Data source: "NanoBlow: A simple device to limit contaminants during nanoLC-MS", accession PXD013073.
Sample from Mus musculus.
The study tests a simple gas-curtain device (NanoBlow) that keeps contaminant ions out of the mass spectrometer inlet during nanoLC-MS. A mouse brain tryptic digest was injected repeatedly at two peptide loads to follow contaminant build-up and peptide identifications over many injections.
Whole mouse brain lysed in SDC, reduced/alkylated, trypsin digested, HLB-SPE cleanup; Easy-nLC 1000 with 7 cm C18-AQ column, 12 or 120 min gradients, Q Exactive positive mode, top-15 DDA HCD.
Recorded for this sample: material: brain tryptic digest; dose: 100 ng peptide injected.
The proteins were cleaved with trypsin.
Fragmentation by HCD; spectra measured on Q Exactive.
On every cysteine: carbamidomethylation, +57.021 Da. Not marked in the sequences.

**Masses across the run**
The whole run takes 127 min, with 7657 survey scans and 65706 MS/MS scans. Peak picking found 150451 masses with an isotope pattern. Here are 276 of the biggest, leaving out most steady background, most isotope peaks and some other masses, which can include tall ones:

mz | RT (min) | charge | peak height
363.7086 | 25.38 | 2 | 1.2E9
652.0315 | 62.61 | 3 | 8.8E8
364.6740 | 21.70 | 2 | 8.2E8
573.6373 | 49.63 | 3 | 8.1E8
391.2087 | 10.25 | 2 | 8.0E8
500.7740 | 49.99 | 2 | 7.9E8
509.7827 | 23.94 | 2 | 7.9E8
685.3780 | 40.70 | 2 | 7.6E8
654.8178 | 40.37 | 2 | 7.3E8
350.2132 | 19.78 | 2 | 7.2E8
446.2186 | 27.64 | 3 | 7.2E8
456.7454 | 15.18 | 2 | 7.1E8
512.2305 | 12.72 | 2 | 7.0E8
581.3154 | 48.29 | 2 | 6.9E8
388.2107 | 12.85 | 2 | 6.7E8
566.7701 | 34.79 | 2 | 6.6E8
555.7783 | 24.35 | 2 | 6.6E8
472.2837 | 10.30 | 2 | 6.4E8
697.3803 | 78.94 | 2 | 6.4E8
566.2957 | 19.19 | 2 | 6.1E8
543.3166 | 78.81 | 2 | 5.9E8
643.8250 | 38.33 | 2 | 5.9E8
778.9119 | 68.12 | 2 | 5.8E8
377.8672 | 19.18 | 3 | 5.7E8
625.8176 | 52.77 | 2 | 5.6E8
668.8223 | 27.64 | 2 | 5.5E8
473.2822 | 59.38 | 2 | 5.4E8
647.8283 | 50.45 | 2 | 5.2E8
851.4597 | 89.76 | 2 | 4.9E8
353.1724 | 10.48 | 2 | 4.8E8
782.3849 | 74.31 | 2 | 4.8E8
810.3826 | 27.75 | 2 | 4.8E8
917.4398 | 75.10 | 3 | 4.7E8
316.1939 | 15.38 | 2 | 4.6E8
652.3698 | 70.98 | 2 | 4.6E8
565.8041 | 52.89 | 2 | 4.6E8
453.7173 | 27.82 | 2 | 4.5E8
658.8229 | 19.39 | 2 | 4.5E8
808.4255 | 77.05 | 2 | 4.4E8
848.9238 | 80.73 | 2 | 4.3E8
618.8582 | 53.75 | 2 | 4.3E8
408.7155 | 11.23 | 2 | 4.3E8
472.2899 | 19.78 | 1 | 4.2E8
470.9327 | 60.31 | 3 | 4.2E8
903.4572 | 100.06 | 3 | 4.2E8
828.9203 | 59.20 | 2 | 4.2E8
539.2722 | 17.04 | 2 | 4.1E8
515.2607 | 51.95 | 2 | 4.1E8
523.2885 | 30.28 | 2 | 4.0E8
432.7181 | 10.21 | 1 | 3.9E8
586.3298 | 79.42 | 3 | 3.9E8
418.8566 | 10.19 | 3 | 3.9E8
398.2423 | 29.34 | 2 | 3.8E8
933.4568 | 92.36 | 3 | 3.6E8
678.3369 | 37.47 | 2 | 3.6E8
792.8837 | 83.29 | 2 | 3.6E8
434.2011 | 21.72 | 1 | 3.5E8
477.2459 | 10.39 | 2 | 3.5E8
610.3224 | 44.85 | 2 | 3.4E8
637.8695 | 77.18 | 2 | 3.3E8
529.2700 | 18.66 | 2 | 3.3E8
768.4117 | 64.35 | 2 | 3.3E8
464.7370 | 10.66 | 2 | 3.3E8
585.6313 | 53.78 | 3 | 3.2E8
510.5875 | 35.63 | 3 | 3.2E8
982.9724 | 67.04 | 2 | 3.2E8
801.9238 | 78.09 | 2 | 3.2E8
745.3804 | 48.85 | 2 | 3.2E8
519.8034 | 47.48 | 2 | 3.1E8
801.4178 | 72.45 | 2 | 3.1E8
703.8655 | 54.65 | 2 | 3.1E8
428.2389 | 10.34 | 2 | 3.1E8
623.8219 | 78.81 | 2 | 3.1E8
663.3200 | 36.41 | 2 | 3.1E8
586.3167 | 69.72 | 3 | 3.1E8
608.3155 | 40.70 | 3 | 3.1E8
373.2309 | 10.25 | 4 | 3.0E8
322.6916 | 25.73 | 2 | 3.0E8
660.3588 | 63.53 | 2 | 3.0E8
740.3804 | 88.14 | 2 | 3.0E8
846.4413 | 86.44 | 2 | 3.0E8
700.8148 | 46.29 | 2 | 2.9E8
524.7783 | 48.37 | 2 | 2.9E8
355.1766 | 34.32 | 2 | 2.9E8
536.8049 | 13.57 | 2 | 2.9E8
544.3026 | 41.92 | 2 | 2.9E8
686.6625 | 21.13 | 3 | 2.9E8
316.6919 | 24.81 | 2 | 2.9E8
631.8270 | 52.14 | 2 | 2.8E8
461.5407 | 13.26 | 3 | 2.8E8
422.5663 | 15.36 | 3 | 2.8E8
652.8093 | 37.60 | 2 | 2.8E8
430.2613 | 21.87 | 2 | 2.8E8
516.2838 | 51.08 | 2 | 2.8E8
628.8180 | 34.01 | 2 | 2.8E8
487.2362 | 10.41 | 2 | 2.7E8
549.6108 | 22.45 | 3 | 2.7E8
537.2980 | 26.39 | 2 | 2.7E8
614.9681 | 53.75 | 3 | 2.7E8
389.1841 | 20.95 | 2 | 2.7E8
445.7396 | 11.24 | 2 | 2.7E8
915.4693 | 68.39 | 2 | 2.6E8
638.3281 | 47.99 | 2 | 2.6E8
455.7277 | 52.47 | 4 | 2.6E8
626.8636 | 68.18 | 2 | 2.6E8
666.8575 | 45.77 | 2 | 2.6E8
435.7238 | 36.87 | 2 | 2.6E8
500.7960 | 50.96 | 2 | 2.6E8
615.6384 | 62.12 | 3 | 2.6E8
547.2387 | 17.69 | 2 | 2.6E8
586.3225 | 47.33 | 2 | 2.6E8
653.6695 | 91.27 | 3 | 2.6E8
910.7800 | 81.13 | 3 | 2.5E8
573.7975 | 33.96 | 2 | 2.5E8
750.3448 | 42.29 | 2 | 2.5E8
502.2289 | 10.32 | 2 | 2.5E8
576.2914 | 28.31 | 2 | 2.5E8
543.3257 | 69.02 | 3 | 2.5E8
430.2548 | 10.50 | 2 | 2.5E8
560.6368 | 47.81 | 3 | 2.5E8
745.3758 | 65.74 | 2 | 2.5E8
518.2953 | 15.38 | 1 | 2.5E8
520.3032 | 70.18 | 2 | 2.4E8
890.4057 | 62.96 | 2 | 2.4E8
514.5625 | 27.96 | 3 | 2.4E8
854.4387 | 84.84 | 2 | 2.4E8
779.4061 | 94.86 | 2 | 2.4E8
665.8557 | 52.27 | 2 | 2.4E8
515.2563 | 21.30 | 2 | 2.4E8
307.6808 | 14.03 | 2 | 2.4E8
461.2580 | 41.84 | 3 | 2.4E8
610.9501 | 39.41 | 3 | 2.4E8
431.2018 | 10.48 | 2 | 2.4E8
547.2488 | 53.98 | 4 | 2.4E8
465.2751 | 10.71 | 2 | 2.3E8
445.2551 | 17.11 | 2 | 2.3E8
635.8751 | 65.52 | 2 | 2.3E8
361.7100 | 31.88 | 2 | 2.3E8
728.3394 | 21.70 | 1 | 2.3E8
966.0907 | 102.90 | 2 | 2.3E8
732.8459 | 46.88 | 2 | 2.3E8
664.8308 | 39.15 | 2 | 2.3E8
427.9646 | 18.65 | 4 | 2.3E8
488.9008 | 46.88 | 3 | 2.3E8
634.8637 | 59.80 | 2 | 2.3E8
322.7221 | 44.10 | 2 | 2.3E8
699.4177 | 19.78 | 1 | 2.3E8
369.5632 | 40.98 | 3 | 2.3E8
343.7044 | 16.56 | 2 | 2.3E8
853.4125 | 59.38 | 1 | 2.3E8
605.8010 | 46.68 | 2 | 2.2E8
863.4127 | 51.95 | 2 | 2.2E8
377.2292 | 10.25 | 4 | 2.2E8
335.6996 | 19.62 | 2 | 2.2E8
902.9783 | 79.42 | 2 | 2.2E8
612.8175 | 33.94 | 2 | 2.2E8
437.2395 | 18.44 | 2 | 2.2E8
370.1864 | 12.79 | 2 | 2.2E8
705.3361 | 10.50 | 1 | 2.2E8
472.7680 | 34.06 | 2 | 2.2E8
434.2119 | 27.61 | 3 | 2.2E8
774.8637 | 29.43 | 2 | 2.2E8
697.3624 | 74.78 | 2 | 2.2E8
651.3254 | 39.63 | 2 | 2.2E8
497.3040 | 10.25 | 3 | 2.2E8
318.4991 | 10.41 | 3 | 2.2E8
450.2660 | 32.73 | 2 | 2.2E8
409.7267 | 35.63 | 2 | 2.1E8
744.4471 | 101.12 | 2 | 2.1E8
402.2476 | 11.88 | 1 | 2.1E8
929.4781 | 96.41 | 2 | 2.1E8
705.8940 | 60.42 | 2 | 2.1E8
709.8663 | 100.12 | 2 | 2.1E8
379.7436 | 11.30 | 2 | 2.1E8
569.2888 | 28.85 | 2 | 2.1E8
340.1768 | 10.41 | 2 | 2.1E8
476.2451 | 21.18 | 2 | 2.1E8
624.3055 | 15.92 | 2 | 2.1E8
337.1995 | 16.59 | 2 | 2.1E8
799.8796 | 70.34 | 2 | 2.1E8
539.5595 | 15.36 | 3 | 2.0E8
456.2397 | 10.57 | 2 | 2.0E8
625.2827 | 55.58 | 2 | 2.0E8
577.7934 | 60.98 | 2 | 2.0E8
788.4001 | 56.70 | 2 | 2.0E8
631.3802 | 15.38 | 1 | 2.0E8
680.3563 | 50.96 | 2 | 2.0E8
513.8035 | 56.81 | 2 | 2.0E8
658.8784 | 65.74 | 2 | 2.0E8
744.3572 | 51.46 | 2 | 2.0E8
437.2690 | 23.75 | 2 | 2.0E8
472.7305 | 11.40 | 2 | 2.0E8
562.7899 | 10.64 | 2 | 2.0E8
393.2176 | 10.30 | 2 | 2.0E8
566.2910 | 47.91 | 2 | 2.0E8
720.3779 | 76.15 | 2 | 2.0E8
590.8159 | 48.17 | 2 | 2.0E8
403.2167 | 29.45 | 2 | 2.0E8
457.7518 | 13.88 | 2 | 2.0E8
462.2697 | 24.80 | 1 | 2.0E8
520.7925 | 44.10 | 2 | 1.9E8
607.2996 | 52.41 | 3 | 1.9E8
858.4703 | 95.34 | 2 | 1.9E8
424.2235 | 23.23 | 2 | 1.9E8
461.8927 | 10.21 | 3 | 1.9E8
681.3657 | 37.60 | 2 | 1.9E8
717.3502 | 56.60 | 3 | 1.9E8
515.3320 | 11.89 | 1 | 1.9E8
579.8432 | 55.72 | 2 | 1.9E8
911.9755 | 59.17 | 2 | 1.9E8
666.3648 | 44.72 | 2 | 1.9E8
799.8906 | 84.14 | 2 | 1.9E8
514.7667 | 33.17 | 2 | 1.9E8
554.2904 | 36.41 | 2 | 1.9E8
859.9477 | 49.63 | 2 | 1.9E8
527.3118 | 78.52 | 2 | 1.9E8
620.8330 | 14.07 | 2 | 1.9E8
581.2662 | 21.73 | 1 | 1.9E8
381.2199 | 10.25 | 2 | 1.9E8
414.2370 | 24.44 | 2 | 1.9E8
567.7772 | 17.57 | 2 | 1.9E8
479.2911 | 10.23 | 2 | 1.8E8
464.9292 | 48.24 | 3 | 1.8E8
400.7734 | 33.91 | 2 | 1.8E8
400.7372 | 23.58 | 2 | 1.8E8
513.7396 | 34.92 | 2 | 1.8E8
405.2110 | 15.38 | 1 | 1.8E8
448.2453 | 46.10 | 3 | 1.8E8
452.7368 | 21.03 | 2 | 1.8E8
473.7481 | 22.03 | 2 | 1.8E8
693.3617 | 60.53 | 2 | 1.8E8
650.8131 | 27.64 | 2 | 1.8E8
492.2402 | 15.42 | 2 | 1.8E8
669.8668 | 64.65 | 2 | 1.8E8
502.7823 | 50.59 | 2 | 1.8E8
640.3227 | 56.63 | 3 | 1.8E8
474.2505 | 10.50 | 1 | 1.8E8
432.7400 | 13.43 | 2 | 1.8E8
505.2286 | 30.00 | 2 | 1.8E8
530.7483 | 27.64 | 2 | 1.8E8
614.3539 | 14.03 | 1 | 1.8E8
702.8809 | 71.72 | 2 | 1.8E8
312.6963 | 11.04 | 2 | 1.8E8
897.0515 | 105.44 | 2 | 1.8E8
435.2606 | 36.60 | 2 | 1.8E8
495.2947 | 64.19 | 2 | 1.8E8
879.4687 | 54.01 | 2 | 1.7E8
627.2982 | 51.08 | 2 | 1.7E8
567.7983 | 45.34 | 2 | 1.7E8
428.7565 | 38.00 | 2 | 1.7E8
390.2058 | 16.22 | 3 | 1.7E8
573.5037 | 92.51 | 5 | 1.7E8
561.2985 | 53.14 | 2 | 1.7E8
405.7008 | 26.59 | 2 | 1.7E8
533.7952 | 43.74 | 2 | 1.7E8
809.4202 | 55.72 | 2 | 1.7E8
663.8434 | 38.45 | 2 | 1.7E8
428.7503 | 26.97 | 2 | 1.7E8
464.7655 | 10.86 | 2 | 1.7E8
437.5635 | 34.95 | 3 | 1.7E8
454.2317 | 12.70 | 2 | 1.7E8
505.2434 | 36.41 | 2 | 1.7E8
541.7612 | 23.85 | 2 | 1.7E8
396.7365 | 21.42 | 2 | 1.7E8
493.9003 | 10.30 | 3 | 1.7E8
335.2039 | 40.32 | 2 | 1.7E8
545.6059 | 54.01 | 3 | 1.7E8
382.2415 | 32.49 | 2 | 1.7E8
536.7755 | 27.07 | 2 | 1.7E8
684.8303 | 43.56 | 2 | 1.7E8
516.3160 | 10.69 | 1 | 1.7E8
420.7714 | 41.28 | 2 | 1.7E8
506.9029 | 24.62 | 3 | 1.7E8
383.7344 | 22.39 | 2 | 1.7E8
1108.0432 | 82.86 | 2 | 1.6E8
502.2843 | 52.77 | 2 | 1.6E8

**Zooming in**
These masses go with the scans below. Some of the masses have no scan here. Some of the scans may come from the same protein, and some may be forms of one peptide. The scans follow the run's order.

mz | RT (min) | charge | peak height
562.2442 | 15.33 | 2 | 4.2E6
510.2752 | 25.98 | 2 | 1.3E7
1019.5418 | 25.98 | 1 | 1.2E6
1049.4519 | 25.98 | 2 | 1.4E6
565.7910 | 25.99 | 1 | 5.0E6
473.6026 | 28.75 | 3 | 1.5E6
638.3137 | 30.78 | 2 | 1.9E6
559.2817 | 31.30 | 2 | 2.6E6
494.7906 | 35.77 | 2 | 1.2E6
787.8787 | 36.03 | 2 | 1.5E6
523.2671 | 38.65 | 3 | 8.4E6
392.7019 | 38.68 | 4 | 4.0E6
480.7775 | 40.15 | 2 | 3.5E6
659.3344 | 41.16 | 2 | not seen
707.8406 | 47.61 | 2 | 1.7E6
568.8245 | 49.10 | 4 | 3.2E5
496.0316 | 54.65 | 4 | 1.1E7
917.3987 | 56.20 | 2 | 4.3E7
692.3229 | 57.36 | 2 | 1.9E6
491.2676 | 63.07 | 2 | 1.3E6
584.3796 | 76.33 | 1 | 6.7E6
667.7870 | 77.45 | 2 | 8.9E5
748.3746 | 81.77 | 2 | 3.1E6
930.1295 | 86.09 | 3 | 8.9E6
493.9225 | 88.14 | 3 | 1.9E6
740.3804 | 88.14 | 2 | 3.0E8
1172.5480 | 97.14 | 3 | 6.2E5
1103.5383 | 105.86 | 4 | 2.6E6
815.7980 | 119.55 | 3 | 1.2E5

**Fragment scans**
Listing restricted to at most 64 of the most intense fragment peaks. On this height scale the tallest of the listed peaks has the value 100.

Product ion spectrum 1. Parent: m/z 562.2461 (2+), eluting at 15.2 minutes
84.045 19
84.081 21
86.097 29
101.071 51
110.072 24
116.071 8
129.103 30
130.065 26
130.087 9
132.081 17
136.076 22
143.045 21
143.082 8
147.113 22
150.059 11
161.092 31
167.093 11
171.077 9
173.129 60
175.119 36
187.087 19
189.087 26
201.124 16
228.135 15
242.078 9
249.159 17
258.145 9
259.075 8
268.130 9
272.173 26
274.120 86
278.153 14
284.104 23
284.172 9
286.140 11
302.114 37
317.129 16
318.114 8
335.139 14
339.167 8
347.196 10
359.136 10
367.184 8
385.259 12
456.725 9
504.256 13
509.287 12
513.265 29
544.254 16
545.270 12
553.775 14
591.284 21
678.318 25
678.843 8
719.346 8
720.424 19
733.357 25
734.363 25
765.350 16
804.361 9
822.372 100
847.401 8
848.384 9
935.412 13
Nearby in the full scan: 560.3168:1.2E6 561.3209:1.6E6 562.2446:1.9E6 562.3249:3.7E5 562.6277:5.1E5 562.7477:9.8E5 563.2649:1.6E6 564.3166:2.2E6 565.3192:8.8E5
Ranked matches:
#1 DWGSSSGSQGR | high
From: Disks large homolog 4 (Dlg4, Q62108)
Fragment annotation: 84.045 = Q-NH3 immonium, 101.071 = Q immonium, 175.119 = y1, 274.120 = a2, 284.104 = b2-H2O, 302.114 = b2, 359.136 = b3, 504.256 = y5, 591.284 = y6, 678.318 = y7, 765.350 = y8, 804.361 = y9-H2O, 822.372 = y9

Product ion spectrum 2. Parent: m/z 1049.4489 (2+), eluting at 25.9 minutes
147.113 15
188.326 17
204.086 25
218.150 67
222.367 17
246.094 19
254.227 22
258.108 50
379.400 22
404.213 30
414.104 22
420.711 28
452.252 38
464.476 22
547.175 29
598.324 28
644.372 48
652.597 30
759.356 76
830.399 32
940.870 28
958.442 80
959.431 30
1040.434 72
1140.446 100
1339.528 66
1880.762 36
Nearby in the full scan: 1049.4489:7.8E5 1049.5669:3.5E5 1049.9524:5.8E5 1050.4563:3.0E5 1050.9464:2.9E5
Ranked matches: unknown

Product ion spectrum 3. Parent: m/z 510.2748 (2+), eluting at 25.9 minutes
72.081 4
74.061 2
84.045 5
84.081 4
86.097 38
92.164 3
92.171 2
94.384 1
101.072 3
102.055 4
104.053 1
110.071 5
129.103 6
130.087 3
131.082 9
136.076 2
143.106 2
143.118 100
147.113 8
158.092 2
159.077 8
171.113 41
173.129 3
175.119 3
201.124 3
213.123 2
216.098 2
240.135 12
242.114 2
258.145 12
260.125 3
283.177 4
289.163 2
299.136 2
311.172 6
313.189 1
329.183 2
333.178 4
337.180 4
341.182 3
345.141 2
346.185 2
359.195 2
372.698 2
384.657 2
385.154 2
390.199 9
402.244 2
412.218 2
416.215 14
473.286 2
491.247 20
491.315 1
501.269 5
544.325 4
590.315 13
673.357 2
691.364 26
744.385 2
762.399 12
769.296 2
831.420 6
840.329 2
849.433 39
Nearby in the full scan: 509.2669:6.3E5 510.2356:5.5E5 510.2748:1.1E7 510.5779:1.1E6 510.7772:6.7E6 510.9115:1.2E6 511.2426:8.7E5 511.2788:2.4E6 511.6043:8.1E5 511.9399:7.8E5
Ranked matches:
#1 GLSATVTGGQ[+0.9840]K | fairly high
From: Myelin proteolipid protein (Plp1, P60202)
Fragment annotation: 72.081 = V immonium, 74.061 = T immonium, 84.081 = K-NH3 immonium, 86.097 = L/I immonium, 129.103 = y1-H2O, 130.087 = y1-NH3, 131.082 = int. SA-CO, 143.118 = a2, 147.113 = y1, 159.077 = int. SA, 171.113 = b2, 173.129 = int. LS-CO, 201.124 = int. LS, 216.098 = int. TGG, 240.135 = b3-H2O, 242.114 = int. SAT-H2O, 258.145 = b3, 260.125 = int. SAT, 311.172 = b4-H2O, 329.183 = b4, 333.178 = y3, 337.180 = y7-H2O^2, 345.141 = int. TGGQ[+0.9840], 346.185 = y7^2, 359.195 = int. SATV, 372.698 = y8-H2O^2, 390.199 = y4, 412.218 = b5-H2O, 416.215 = y9-H2O^2, 491.247 = y5, 501.269 = prec-H2O^2, 590.315 = y6, 673.357 = y7-H2O, 691.364 = y7, 744.385 = b9, 762.399 = y8, 831.420 = y9-H2O, 849.433 = y9

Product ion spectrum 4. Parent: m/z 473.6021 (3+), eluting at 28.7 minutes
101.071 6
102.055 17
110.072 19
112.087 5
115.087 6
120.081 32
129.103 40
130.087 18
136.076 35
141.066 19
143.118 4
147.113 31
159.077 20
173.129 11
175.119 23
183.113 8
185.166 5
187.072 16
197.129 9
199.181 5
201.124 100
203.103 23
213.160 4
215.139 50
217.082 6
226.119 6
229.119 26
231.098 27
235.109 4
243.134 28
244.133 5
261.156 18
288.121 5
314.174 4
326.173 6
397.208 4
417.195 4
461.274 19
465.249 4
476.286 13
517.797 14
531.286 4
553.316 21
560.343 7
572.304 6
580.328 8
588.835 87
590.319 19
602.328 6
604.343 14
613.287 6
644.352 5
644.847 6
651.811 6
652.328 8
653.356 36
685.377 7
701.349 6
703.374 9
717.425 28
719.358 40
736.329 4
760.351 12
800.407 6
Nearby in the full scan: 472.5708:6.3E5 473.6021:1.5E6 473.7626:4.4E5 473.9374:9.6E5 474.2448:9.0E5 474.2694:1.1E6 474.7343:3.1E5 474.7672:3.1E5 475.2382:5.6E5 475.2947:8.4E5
Ranked matches:
#1 LEAASLAHRPTPR | high
From: Isoform 3 of Elongation factor 1-delta (Eef1d, P57776-3) (or a close relative)
Fragment annotation: 102.055 = E immonium, 110.072 = H immonium, 112.087 = R-NH3 immonium, 175.119 = y1, 215.139 = a2, 243.134 = b2, 314.174 = b3, 517.797 = y9^2, 553.316 = y10^2, 588.835 = y11^2, 644.352 = y12-H2O^2, 644.847 = y12-NH3^2, 653.356 = y12^2

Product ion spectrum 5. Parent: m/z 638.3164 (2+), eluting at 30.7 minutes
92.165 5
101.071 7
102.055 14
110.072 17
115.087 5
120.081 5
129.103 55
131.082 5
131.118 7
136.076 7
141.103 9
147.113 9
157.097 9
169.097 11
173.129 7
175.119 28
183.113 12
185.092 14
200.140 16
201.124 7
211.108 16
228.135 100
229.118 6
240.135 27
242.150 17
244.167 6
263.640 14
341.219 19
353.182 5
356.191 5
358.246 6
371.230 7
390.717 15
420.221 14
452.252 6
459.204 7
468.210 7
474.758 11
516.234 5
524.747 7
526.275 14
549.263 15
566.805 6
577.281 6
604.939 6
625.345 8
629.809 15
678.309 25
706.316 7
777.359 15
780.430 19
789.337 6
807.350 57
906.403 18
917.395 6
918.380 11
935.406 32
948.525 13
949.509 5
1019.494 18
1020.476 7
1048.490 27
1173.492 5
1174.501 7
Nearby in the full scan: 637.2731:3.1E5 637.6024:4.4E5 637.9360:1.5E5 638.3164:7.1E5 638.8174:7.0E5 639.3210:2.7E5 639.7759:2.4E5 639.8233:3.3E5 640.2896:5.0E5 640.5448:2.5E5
Ranked matches:
#1 LNLQEEEGSTR | high
From: Ankyrin-3 (Ank3, G5E8K5)
Fragment annotation: 101.071 = Q immonium, 102.055 = E immonium, 175.119 = y1, 200.140 = a2, 211.108 = b2-NH3, 228.135 = b2, 242.150 = int. LQ, 341.219 = b3, 356.191 = int. NLQ, 420.221 = y4, 452.252 = b4-NH3, 459.204 = y8-H2O^2, 468.210 = y8^2, 516.234 = y9-NH3^2, 524.747 = y9^2, 549.263 = y5, 678.309 = y6, 789.337 = y7-H2O, 807.350 = y7, 917.395 = y8-H2O, 918.380 = y8-NH3, 935.406 = y8, 1048.490 = y9

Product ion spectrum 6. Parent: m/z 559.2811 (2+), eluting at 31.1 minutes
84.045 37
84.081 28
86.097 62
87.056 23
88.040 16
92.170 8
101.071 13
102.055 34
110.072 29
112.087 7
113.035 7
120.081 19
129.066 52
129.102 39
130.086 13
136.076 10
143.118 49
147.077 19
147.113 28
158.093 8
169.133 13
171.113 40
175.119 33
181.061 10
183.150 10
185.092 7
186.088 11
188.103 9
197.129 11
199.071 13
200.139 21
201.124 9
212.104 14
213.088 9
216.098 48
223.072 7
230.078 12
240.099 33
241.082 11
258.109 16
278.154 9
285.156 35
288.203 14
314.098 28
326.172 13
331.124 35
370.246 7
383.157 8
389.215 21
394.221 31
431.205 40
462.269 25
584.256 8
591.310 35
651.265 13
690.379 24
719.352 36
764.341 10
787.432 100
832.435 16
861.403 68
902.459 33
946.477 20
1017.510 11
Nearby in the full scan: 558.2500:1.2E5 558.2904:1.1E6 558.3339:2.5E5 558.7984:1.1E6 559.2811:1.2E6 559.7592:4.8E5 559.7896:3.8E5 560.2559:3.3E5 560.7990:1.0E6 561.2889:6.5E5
Ranked matches:
#1 TNDPVESSLR | high
From: Ankyrin-3 (Ank3, G5E8K5)
Fragment annotation: 84.045 = E-H2O immonium, 86.097 = L/I immonium, 87.056 = N immonium, 88.040 = D immonium, 102.055 = E immonium, 112.087 = R-NH3 immonium, 158.093 = y1-NH3, 175.119 = y1, 188.103 = a2, 199.071 = b2-NH3, 216.098 = b2, 288.203 = y2, 314.098 = b3-NH3, 326.172 = int. PVE, 331.124 = b3, 394.221 = y7^2, 462.269 = y4, 591.310 = y5, 690.379 = y6, 787.432 = y7, 902.459 = y8

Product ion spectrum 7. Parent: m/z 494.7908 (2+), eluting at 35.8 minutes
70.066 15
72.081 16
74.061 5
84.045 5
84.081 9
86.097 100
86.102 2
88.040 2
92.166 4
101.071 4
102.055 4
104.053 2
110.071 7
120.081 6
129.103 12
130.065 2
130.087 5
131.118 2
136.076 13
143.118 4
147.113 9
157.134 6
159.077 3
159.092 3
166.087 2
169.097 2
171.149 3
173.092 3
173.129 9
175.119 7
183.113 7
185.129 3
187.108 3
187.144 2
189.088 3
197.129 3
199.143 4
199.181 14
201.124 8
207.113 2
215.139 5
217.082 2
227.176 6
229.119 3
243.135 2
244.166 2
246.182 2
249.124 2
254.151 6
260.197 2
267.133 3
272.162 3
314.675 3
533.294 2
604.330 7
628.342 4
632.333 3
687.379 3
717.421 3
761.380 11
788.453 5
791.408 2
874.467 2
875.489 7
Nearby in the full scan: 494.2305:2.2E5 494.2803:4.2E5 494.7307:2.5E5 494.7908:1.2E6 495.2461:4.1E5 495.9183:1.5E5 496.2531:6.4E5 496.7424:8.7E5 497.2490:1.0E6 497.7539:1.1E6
Ranked matches:
#1 ISAIASAEVK | high
From: Ras GTPase-activating protein 3 (Rasa3, Q60790)
Fragment annotation: 72.081 = V immonium, 84.045 = E-H2O immonium, 84.081 = K-NH3 immonium, 86.097 = L/I immonium, 102.055 = E immonium, 129.103 = y1-H2O, 130.087 = y1-NH3, 147.113 = y1, 157.134 = int. AI-CO, 159.077 = int. SA, 173.129 = a2, 183.113 = b2-H2O, 185.129 = int. AI, 201.124 = b2, 229.119 = int. EV, 244.166 = a3, 246.182 = y2, 254.151 = b3-H2O, 272.162 = b3, 533.294 = y5, 604.330 = y6, 717.421 = y7, 788.453 = y8, 875.489 = y9

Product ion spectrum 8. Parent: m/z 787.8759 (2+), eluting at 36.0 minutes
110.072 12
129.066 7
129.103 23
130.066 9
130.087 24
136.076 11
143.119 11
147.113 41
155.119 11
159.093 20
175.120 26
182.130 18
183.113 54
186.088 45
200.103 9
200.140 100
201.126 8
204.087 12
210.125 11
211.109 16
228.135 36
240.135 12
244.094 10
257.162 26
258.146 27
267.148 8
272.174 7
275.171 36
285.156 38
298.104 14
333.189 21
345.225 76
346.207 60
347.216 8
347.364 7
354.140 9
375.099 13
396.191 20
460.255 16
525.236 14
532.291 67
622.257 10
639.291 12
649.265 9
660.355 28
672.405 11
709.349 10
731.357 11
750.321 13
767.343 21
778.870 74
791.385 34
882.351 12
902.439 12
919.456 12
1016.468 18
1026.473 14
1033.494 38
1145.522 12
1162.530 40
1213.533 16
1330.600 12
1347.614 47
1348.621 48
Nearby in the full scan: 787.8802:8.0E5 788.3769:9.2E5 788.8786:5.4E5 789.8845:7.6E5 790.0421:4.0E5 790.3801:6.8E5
Ranked matches:
#1 QVGQENQMQWAQK | high
From: Maleylacetoacetate isomerase (Gstz1, Q9WVL0)
Fragment annotation: 129.103 = y1-H2O, 130.087 = y1-NH3, 147.113 = y1, 159.093 = W immonium, 186.088 = int. GQ, 200.103 = int. AQ, 200.140 = a2, 210.125 = b2-H2O, 211.109 = b2-NH3, 228.135 = b2, 244.094 = int. EN, 257.162 = a3, 258.146 = y2-NH3, 267.148 = b3-H2O, 275.171 = y2, 285.156 = b3, 346.207 = y3, 396.191 = y6^2, 525.236 = b5-NH3, 532.291 = y4, 660.355 = y5, 767.343 = b7-NH3, 778.870 = prec-H2O^2, 791.385 = y6, 919.456 = y7, 1016.468 = y8-NH3, 1033.494 = y8, 1145.522 = y9-NH3, 1162.530 = y9, 1330.600 = y11-NH3, 1347.614 = y11, 1348.621 = y11+i

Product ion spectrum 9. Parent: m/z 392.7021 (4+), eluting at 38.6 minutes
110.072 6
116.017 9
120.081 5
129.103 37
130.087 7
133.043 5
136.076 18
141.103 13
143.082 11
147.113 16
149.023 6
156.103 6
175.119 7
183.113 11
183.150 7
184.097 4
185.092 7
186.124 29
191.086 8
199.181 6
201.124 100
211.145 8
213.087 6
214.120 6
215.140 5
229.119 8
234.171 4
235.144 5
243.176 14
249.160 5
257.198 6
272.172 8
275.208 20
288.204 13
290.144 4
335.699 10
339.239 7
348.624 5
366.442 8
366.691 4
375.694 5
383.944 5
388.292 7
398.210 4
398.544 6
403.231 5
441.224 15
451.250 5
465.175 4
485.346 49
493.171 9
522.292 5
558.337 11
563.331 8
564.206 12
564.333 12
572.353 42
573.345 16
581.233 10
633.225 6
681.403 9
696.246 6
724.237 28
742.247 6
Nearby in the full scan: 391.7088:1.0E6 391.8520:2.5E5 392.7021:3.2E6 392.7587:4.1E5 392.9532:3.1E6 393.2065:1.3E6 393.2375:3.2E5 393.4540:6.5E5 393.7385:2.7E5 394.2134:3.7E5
Ranked matches:
#1 DLEEDHACIPIKK | fairly high
From: Elongation factor 2 (Eef2, P58252)
Fragment annotation: 110.072 = H immonium, 129.103 = y1-H2O, 130.087 = y1-NH3, 133.043 = C(cam) immonium, 147.113 = y1, 201.124 = a2, 229.119 = b2, 243.176 = y4^2, 257.198 = y2-H2O, 275.208 = y2, 339.239 = int. PIK, 388.292 = y3, 485.346 = y4

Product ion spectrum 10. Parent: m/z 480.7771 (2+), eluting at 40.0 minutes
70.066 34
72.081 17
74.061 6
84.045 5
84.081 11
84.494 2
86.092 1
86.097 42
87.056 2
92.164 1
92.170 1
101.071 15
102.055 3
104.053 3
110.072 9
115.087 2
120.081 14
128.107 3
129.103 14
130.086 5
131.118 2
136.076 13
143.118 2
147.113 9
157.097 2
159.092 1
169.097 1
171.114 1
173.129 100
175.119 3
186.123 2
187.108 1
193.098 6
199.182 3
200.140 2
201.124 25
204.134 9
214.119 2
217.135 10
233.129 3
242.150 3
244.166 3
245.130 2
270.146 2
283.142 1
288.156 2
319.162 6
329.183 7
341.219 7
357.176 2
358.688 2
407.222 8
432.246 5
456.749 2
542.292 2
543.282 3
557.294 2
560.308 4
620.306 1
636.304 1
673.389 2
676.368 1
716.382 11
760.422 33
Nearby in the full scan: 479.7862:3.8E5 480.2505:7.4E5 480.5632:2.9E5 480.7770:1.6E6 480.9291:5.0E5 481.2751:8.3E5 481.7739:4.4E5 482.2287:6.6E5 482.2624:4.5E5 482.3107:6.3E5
Ranked matches:
#1 TVSLQIDGK | high
From: GTP-binding protein Di-Ras2 (Diras2, Q5PR73)
Fragment annotation: 72.081 = V immonium, 74.061 = a1, 84.045 = Q-NH3 immonium, 84.081 = K-NH3 immonium, 86.097 = L/I immonium, 101.071 = Q immonium, 129.103 = y1-H2O, 130.086 = y1-NH3, 147.113 = y1, 173.129 = a2, 186.123 = y2-H2O, 187.108 = y2-NH3, 201.124 = b2, 204.134 = y2, 242.150 = int. LQ, 270.146 = b3-H2O, 288.156 = b3, 319.162 = y3, 329.183 = int. SLQ, 357.176 = int. QID, 432.246 = y4, 542.292 = y5-H2O, 543.282 = y5-NH3, 560.308 = y5, 673.389 = y6, 760.422 = y7

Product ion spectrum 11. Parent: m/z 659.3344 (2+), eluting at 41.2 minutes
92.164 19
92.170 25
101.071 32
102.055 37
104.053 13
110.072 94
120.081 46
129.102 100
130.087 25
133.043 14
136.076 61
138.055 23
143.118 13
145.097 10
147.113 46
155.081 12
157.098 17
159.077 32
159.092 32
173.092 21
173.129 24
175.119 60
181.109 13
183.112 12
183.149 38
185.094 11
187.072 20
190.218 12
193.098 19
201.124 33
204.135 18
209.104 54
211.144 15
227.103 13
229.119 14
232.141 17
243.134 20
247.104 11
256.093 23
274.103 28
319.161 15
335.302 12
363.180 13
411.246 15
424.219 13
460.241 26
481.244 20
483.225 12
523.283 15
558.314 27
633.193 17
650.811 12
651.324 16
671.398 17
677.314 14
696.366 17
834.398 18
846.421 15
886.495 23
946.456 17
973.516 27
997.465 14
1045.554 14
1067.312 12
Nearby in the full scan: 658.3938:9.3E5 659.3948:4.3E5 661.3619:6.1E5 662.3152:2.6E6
Ranked matches:
#1 ASDASSQLFHVR | high
From: 1-phosphatidylinositol 4,5-bisphosphate phosphodiesterase gamma-1 (Plcg1, Q62077)
Fragment annotation: 101.071 = Q immonium, 110.072 = H immonium, 120.081 = F immonium, 159.077 = b2, 175.119 = y1, 256.093 = b3-H2O, 274.103 = b3, 411.246 = y3, 558.314 = y4, 671.398 = y5, 886.495 = y7, 973.516 = y8

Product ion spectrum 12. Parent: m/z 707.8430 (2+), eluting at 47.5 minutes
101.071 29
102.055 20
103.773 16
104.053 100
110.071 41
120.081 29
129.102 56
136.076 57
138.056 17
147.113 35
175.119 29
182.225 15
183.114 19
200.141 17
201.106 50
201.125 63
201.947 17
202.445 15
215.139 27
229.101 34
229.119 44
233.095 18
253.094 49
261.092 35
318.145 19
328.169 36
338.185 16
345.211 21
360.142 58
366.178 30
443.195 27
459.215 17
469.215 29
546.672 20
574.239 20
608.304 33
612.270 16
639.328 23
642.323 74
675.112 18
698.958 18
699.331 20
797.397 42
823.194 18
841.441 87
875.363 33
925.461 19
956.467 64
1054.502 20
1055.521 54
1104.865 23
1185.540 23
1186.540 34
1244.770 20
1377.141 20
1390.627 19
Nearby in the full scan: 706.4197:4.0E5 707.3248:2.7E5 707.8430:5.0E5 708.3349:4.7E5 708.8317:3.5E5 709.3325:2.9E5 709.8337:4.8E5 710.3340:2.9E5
Ranked matches:
#1 MPMVDPEAQAPTK | high
From: Muscarinic acetylcholine receptor M1 (Chrm1, P12657)
Fragment annotation: 101.071 = Q immonium, 102.055 = E immonium, 104.053 = M immonium, 129.102 = y1-H2O, 147.113 = y1, 201.106 = a2, 229.101 = b2, 328.169 = int. PMV, 345.211 = y3, 360.142 = b3, 443.195 = int. PMVD, 459.215 = b4, 574.239 = b5, 642.323 = y12^2, 699.331 = prec-NH3^2, 841.441 = y8, 956.467 = y9, 1055.521 = y10

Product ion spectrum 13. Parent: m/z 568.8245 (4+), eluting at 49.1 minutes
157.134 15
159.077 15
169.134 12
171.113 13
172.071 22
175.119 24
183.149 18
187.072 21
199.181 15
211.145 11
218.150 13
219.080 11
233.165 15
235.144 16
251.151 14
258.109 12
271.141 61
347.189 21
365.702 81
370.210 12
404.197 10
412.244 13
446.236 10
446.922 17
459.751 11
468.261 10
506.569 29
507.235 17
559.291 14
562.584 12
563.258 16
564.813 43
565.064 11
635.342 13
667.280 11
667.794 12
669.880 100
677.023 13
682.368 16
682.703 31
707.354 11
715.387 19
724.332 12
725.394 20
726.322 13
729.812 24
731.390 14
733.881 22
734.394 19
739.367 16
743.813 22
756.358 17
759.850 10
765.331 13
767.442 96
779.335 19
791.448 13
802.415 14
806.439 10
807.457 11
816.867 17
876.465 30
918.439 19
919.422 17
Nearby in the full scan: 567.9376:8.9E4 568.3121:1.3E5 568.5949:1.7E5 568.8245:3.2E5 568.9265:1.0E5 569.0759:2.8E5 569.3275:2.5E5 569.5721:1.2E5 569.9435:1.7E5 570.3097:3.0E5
Ranked matches:
#1 KVAAGHELQPLAIVDQRPSSR | fairly high
From: Gap junction alpha-1 protein (Gja1, P23242)
Fragment annotation: 175.119 = y1, 211.145 = b2-NH3, 347.189 = b7^2, 365.702 = y6^2, 446.236 = y4, 446.922 = y12^3, 564.813 = y10^2, 669.880 = y12^2, 682.368 = y19^3, 682.703 = y19^3+i, 715.387 = y20^3, 725.394 = y13-NH3^2

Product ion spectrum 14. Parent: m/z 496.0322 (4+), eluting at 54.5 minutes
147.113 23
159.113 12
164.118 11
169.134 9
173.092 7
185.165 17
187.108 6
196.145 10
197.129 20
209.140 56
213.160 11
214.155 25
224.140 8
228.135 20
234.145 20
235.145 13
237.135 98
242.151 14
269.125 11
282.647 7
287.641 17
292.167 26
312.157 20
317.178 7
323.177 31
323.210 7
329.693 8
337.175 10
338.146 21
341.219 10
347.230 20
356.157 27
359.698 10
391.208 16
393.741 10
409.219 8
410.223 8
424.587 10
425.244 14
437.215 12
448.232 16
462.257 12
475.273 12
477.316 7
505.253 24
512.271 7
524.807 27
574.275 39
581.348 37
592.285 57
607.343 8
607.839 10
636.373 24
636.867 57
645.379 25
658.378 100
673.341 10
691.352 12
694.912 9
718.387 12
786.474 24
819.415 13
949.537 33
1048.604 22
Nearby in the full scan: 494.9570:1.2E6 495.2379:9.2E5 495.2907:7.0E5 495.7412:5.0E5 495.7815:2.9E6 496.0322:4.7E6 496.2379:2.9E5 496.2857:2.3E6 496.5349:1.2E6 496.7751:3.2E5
Ranked matches: unknown

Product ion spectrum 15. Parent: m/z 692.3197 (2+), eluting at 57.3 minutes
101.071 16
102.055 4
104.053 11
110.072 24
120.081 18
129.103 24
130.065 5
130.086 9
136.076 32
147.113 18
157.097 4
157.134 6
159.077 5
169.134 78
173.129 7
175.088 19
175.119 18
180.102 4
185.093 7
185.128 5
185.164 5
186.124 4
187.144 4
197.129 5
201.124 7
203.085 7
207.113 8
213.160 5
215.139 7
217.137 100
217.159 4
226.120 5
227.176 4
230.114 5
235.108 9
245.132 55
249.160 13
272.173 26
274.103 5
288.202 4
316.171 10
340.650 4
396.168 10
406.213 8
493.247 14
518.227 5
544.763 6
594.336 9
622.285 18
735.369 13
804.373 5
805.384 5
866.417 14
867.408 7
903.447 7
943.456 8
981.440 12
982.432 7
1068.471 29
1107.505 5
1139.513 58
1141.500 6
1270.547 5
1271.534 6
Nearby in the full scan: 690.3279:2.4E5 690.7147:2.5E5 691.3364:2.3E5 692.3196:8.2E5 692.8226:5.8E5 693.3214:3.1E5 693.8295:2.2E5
Ranked matches:
#1 LMASDMIESCVK | high
From: Calcium-dependent secretion activator 1 (Cadps, Q80TJ1)
Fragment annotation: 102.055 = E immonium, 104.053 = M immonium, 129.103 = y1-H2O, 130.086 = y1-NH3, 147.113 = y1, 159.077 = int. AS, 203.085 = int. MA, 217.137 = a2, 245.132 = b2, 274.103 = int. ASD, 316.171 = b3, 406.213 = y3, 493.247 = y4, 518.227 = b5, 622.285 = y5, 735.369 = y6, 866.417 = y7, 981.440 = y8, 1068.471 = y9, 1139.513 = y10, 1270.547 = y11

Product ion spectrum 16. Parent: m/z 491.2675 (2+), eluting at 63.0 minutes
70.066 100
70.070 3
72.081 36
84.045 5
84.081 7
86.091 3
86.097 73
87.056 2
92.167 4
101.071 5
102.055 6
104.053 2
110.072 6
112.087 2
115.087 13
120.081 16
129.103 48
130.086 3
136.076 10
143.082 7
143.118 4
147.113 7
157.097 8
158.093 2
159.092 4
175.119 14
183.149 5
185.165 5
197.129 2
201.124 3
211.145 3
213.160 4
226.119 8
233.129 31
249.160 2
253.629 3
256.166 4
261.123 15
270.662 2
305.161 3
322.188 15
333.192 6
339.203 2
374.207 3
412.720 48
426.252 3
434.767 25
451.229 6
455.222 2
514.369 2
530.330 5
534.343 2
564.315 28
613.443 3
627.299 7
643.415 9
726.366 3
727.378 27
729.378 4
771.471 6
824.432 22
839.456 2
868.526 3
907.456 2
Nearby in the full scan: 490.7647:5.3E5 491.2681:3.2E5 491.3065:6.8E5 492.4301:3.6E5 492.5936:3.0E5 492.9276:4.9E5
Ranked matches:
#1 GVPYLEFR selected as M+1 | fairly high
From: SH3 and multiple ankyrin repeat domains protein 1 (Shank1, D3YZU1)
Fragment annotation: 70.066 = P immonium, 72.081 = V immonium, 84.045 = E-H2O immonium, 86.097 = L/I immonium, 102.055 = E immonium, 112.087 = R-NH3 immonium, 120.081 = F immonium, 129.103 = a2, 136.076 = Y immonium, 157.097 = b2, 158.093 = y1-NH3, 175.119 = y1, 197.129 = int. VP, 233.129 = int. PY-CO, 261.123 = int. PY, 305.161 = y2-NH3, 322.188 = y2, 374.207 = int. PYL, 412.720 = y6^2, 451.229 = y3, 564.315 = y4, 727.378 = y5, 824.432 = y6
Apparently also in the isolation window: AALVMYWK, 2+, precursor 491.26. Ions: 143.082 = b2, 147.113 = y1, 256.166 = b3, 333.192 = y2, 627.299 = y4, 726.366 = y5, 839.456 = y6

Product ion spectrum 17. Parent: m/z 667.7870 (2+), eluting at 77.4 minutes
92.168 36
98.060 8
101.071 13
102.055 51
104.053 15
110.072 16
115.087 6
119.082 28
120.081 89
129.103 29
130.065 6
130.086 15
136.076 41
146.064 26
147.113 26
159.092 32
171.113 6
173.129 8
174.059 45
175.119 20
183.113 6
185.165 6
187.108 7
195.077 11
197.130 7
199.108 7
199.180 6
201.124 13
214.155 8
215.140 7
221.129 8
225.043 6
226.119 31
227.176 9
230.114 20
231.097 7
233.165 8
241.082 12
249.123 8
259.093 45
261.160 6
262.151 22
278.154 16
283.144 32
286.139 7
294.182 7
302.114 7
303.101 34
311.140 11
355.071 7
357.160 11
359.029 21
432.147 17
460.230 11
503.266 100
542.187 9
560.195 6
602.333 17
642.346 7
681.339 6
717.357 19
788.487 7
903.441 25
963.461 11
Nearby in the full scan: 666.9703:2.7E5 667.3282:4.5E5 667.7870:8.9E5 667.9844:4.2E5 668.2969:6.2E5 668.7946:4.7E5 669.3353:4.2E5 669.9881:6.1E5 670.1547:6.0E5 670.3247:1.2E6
Ranked matches:
#1 [+42.0106]-MEEWDVPQMK | fairly high
From: Guanine nucleotide-binding protein G(I)/G(S)/G(O) subunit gamma-13 (Gng13, Q9JMF3)
Fragment annotation: 101.071 = Q immonium, 102.055 = E immonium, 104.053 = M immonium, 129.103 = y1-H2O, 130.086 = y1-NH3, 146.064 = a1, 147.113 = y1, 159.092 = W immonium, 174.059 = b1, 278.154 = y2, 303.101 = b2, 357.160 = int. PQM, 432.147 = b3, 503.266 = y4, 602.333 = y5, 717.357 = y6, 903.441 = y7

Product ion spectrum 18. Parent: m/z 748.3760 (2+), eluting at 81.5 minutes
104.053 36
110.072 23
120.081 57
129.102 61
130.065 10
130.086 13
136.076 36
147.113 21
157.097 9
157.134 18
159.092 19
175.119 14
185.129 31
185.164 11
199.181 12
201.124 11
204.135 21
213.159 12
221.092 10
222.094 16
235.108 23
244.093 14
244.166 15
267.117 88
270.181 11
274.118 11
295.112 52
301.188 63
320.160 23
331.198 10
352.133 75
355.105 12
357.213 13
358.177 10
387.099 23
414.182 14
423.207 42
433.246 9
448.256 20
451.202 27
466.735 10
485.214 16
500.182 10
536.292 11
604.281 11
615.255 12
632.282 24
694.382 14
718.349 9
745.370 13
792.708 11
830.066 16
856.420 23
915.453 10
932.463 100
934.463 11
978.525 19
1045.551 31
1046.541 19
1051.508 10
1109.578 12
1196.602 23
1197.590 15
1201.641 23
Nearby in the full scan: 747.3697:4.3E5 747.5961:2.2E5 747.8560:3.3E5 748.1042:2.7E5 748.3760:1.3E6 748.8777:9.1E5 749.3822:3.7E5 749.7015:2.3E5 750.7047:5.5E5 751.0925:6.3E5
Ranked matches:
#1 MYGVLPW[+15.9949]NAFPGK | medium
#2 MYGVLP[+15.9949]WNAFPGK | very low
From: Myelin proteolipid protein (Plp1, P60202), if the peptide is right
Fragment annotation for the leading candidate: 104.053 = M immonium, 120.081 = F immonium, 129.102 = y1-H2O, 130.086 = y1-NH3, 136.076 = Y immonium, 147.113 = y1, 157.097 = int. GV, 159.092 = W immonium, 185.164 = int. VL-CO, 204.135 = y2, 213.159 = int. VL, 221.092 = int. YG, 267.117 = a2, 270.181 = int. GVL, 295.112 = b2, 301.188 = y3, 320.160 = int. YGV, 352.133 = b3, 423.207 = a4, 433.246 = int. YGVL, 448.256 = y4, 451.202 = b4, 466.735 = y8^2, 485.214 = int. PW[+15.9949]NA, 632.282 = int. PW[+15.9949]NAF, 932.463 = y8, 1045.551 = y9, 1201.641 = y11

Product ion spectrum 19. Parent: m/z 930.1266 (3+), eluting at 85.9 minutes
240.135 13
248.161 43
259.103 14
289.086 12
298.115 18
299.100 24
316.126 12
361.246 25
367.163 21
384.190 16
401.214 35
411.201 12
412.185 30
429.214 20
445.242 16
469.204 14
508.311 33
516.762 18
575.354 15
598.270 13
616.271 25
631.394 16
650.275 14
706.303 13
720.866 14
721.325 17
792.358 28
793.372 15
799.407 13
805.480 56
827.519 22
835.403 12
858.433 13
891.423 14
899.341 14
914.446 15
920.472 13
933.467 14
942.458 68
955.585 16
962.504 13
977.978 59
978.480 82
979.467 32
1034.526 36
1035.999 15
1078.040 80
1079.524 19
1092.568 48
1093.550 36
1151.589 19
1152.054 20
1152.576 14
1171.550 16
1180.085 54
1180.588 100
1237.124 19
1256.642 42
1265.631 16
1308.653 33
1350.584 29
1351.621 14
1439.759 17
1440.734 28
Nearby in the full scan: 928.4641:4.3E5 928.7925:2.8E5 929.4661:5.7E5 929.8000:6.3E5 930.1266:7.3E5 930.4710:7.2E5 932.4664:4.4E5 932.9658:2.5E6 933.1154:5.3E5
Ranked matches:
#1 GNSGLGFSIAGGTDNPHIGDDPSIFITK selected as M+1 | medium
From: Disks large homolog 4 (Dlg4, Q62108), if the peptide is right
Fragment annotation: 248.161 = y2, 259.103 = b3, 298.115 = b4-H2O, 299.100 = b4-NH3, 316.126 = b4, 361.246 = y3, 401.214 = a5, 411.201 = b5-H2O, 412.185 = b5-NH3, 429.214 = b5, 445.242 = int. PSIF, 469.204 = b6-NH3, 508.311 = y4, 616.271 = b7-NH3, 805.480 = y7, 933.467 = y18-H2O^2, 942.458 = y18^2, 977.978 = y19^2, 978.480 = y19^2+i, 1034.526 = y20^2, 1078.040 = y21^2, 1092.568 = y10, 1151.589 = y22^2, 1171.550 = y23-NH3^2, 1180.085 = y23^2, 1180.588 = y23^2+i, 1256.642 = y25-NH3^2, 1308.653 = y26^2, 1439.759 = y13

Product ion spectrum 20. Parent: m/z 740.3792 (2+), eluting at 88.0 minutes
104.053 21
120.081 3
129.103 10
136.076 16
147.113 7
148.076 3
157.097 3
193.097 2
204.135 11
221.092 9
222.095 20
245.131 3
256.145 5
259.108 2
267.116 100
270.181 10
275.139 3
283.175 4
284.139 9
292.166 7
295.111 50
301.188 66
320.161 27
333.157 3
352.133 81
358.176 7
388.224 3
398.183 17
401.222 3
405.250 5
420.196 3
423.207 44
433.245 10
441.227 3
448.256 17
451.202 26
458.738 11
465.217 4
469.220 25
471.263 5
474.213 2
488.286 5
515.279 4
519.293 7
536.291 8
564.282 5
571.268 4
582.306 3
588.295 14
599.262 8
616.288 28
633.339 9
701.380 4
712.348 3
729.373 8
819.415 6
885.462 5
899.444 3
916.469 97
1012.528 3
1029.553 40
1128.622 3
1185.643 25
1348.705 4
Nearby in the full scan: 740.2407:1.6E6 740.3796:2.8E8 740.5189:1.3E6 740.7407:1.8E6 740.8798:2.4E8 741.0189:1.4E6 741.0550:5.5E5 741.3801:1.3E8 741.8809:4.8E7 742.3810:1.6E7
Ranked matches:
#1 MYGVLPWNAFPGK | high
From: Myelin proteolipid protein (Plp1, P60202)
Fragment annotation: 104.053 = M immonium, 120.081 = F immonium, 129.103 = y1-H2O, 136.076 = Y immonium, 147.113 = y1, 157.097 = int. GV, 193.097 = int. YG-CO, 204.135 = y2, 221.092 = int. YG, 245.131 = int. FP, 256.145 = int. PW-CO, 267.116 = a2, 270.181 = int. GVL, 283.175 = y3-H2O, 284.139 = int. PW, 295.111 = b2, 301.188 = y3, 320.161 = int. YGV, 333.157 = int. NAF, 352.133 = b3, 398.183 = int. PWN, 423.207 = a4, 433.245 = int. YGVL, 448.256 = y4, 451.202 = b4, 458.738 = y8^2, 469.220 = int. PWNA, 515.279 = y9^2, 519.293 = y5, 536.291 = a5, 564.282 = b5, 616.288 = int. PWNAF, 633.339 = y6, 819.415 = y7, 899.444 = y8-NH3, 916.469 = y8, 1012.528 = y9-NH3, 1029.553 = y9, 1128.622 = y10, 1185.643 = y11, 1348.705 = y12

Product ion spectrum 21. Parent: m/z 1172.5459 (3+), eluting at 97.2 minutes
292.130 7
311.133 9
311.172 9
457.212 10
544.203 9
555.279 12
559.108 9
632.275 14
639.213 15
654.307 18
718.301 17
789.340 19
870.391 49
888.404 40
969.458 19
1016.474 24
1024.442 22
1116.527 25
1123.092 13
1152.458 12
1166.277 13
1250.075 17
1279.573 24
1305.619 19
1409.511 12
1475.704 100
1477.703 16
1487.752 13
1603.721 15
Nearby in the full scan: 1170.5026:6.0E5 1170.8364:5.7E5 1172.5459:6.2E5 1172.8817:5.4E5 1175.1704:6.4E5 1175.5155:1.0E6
Ranked matches:
#1 AFDPDTAAVQPYQDQTYQPVYFVSESFSDAK selected as M+1 | fairly high
From: Tyrosine 3-monooxygenase (Th, P24529)
Fragment annotation: 292.130 = int. YQ, 555.279 = int. PDTAAV, 654.307 = y6, 718.301 = b7, 789.340 = b8, 870.391 = y8, 888.404 = b9, 969.458 = y9, 1016.474 = b10, 1116.527 = y10, 1250.075 = y21^2, 1279.573 = y11, 1475.704 = y13

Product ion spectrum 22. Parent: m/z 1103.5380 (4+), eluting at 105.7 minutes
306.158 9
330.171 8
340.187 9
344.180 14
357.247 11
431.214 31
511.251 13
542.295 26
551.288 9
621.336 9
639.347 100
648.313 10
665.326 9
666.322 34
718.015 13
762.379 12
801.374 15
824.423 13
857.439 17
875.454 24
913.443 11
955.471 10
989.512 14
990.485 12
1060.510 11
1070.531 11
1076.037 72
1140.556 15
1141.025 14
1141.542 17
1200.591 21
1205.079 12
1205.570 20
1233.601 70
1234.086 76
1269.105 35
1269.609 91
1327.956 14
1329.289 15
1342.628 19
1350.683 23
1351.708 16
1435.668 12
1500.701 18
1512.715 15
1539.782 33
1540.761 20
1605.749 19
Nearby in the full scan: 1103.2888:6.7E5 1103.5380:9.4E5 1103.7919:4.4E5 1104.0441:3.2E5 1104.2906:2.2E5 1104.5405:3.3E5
Ranked matches: unassigned

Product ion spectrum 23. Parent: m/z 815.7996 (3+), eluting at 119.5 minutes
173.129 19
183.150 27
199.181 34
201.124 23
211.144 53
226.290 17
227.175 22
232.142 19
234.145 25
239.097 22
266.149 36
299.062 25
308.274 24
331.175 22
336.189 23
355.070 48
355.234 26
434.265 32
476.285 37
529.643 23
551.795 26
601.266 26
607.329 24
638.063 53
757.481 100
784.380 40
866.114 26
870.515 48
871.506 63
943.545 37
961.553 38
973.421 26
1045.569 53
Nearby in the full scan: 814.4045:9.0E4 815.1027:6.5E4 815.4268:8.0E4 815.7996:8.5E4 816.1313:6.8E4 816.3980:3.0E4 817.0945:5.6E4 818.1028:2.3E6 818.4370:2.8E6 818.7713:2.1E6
Ranked matches: unassigned

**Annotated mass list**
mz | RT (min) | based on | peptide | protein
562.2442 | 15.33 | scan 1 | DWGSSSGSQGR | Dlg4
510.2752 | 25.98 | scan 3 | GLSATVTGGQ[+0.9840]K | Plp1
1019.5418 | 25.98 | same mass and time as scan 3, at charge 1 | GLSATVTGGQ[+0.9840]K | Plp1
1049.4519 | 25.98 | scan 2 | unassigned | -
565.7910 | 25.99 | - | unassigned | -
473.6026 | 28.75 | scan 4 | LEAASLAHRPTPR | Eef1d (or a close relative)
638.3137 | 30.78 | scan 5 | LNLQEEEGSTR | Ank3
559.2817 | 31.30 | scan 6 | TNDPVESSLR | Ank3
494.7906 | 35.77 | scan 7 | ISAIASAEVK | Rasa3
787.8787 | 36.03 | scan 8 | QVGQENQMQWAQK | Gstz1
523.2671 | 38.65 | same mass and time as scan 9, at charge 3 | DLEEDHACIPIKK | Eef2
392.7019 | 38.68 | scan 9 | DLEEDHACIPIKK | Eef2
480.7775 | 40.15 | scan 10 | TVSLQIDGK | Diras2
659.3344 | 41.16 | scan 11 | ASDASSQLFHVR | Plcg1
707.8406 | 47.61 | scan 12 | MPMVDPEAQAPTK | Chrm1
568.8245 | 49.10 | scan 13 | KVAAGHELQPLAIVDQRPSSR | Gja1
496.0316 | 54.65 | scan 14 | unassigned | -
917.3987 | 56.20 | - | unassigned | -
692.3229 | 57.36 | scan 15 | LMASDMIESCVK | Cadps
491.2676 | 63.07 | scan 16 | GVPYLEFR selected as M+1 | Shank1
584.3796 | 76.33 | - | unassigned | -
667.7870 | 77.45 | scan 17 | [+42.0106]-MEEWDVPQMK | Gng13
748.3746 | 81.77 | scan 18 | MYGVLPW[+15.9949]NAFPGK (uncertain) | Plp1, if the peptide is right
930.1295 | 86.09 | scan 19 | GNSGLGFSIAGGTDNPHIGDDPSIFITK selected as M+1 (uncertain) | Dlg4, if the peptide is right
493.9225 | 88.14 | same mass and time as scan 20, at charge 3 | MYGVLPWNAFPGK | Plp1
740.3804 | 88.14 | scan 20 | MYGVLPWNAFPGK | Plp1
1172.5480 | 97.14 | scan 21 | AFDPDTAAVQPYQDQTYQPVYFVSESFSDAK selected as M+1 | Th
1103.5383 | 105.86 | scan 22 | unassigned | -
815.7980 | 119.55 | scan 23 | unassigned | -

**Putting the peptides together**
- Scans 3 and 20: 2 peptides of Myelin proteolipid protein (Plp1, P60202). These scans cover residues 112-122 and 206-218 of its 277 residues. Scan 18 may belong here too.
- Scans 5 and 6: 2 peptides of Ankyrin-3 (Ank3, G5E8K5). These scans cover residues 1321-1330 and 1926-1936 of its 1961 residues.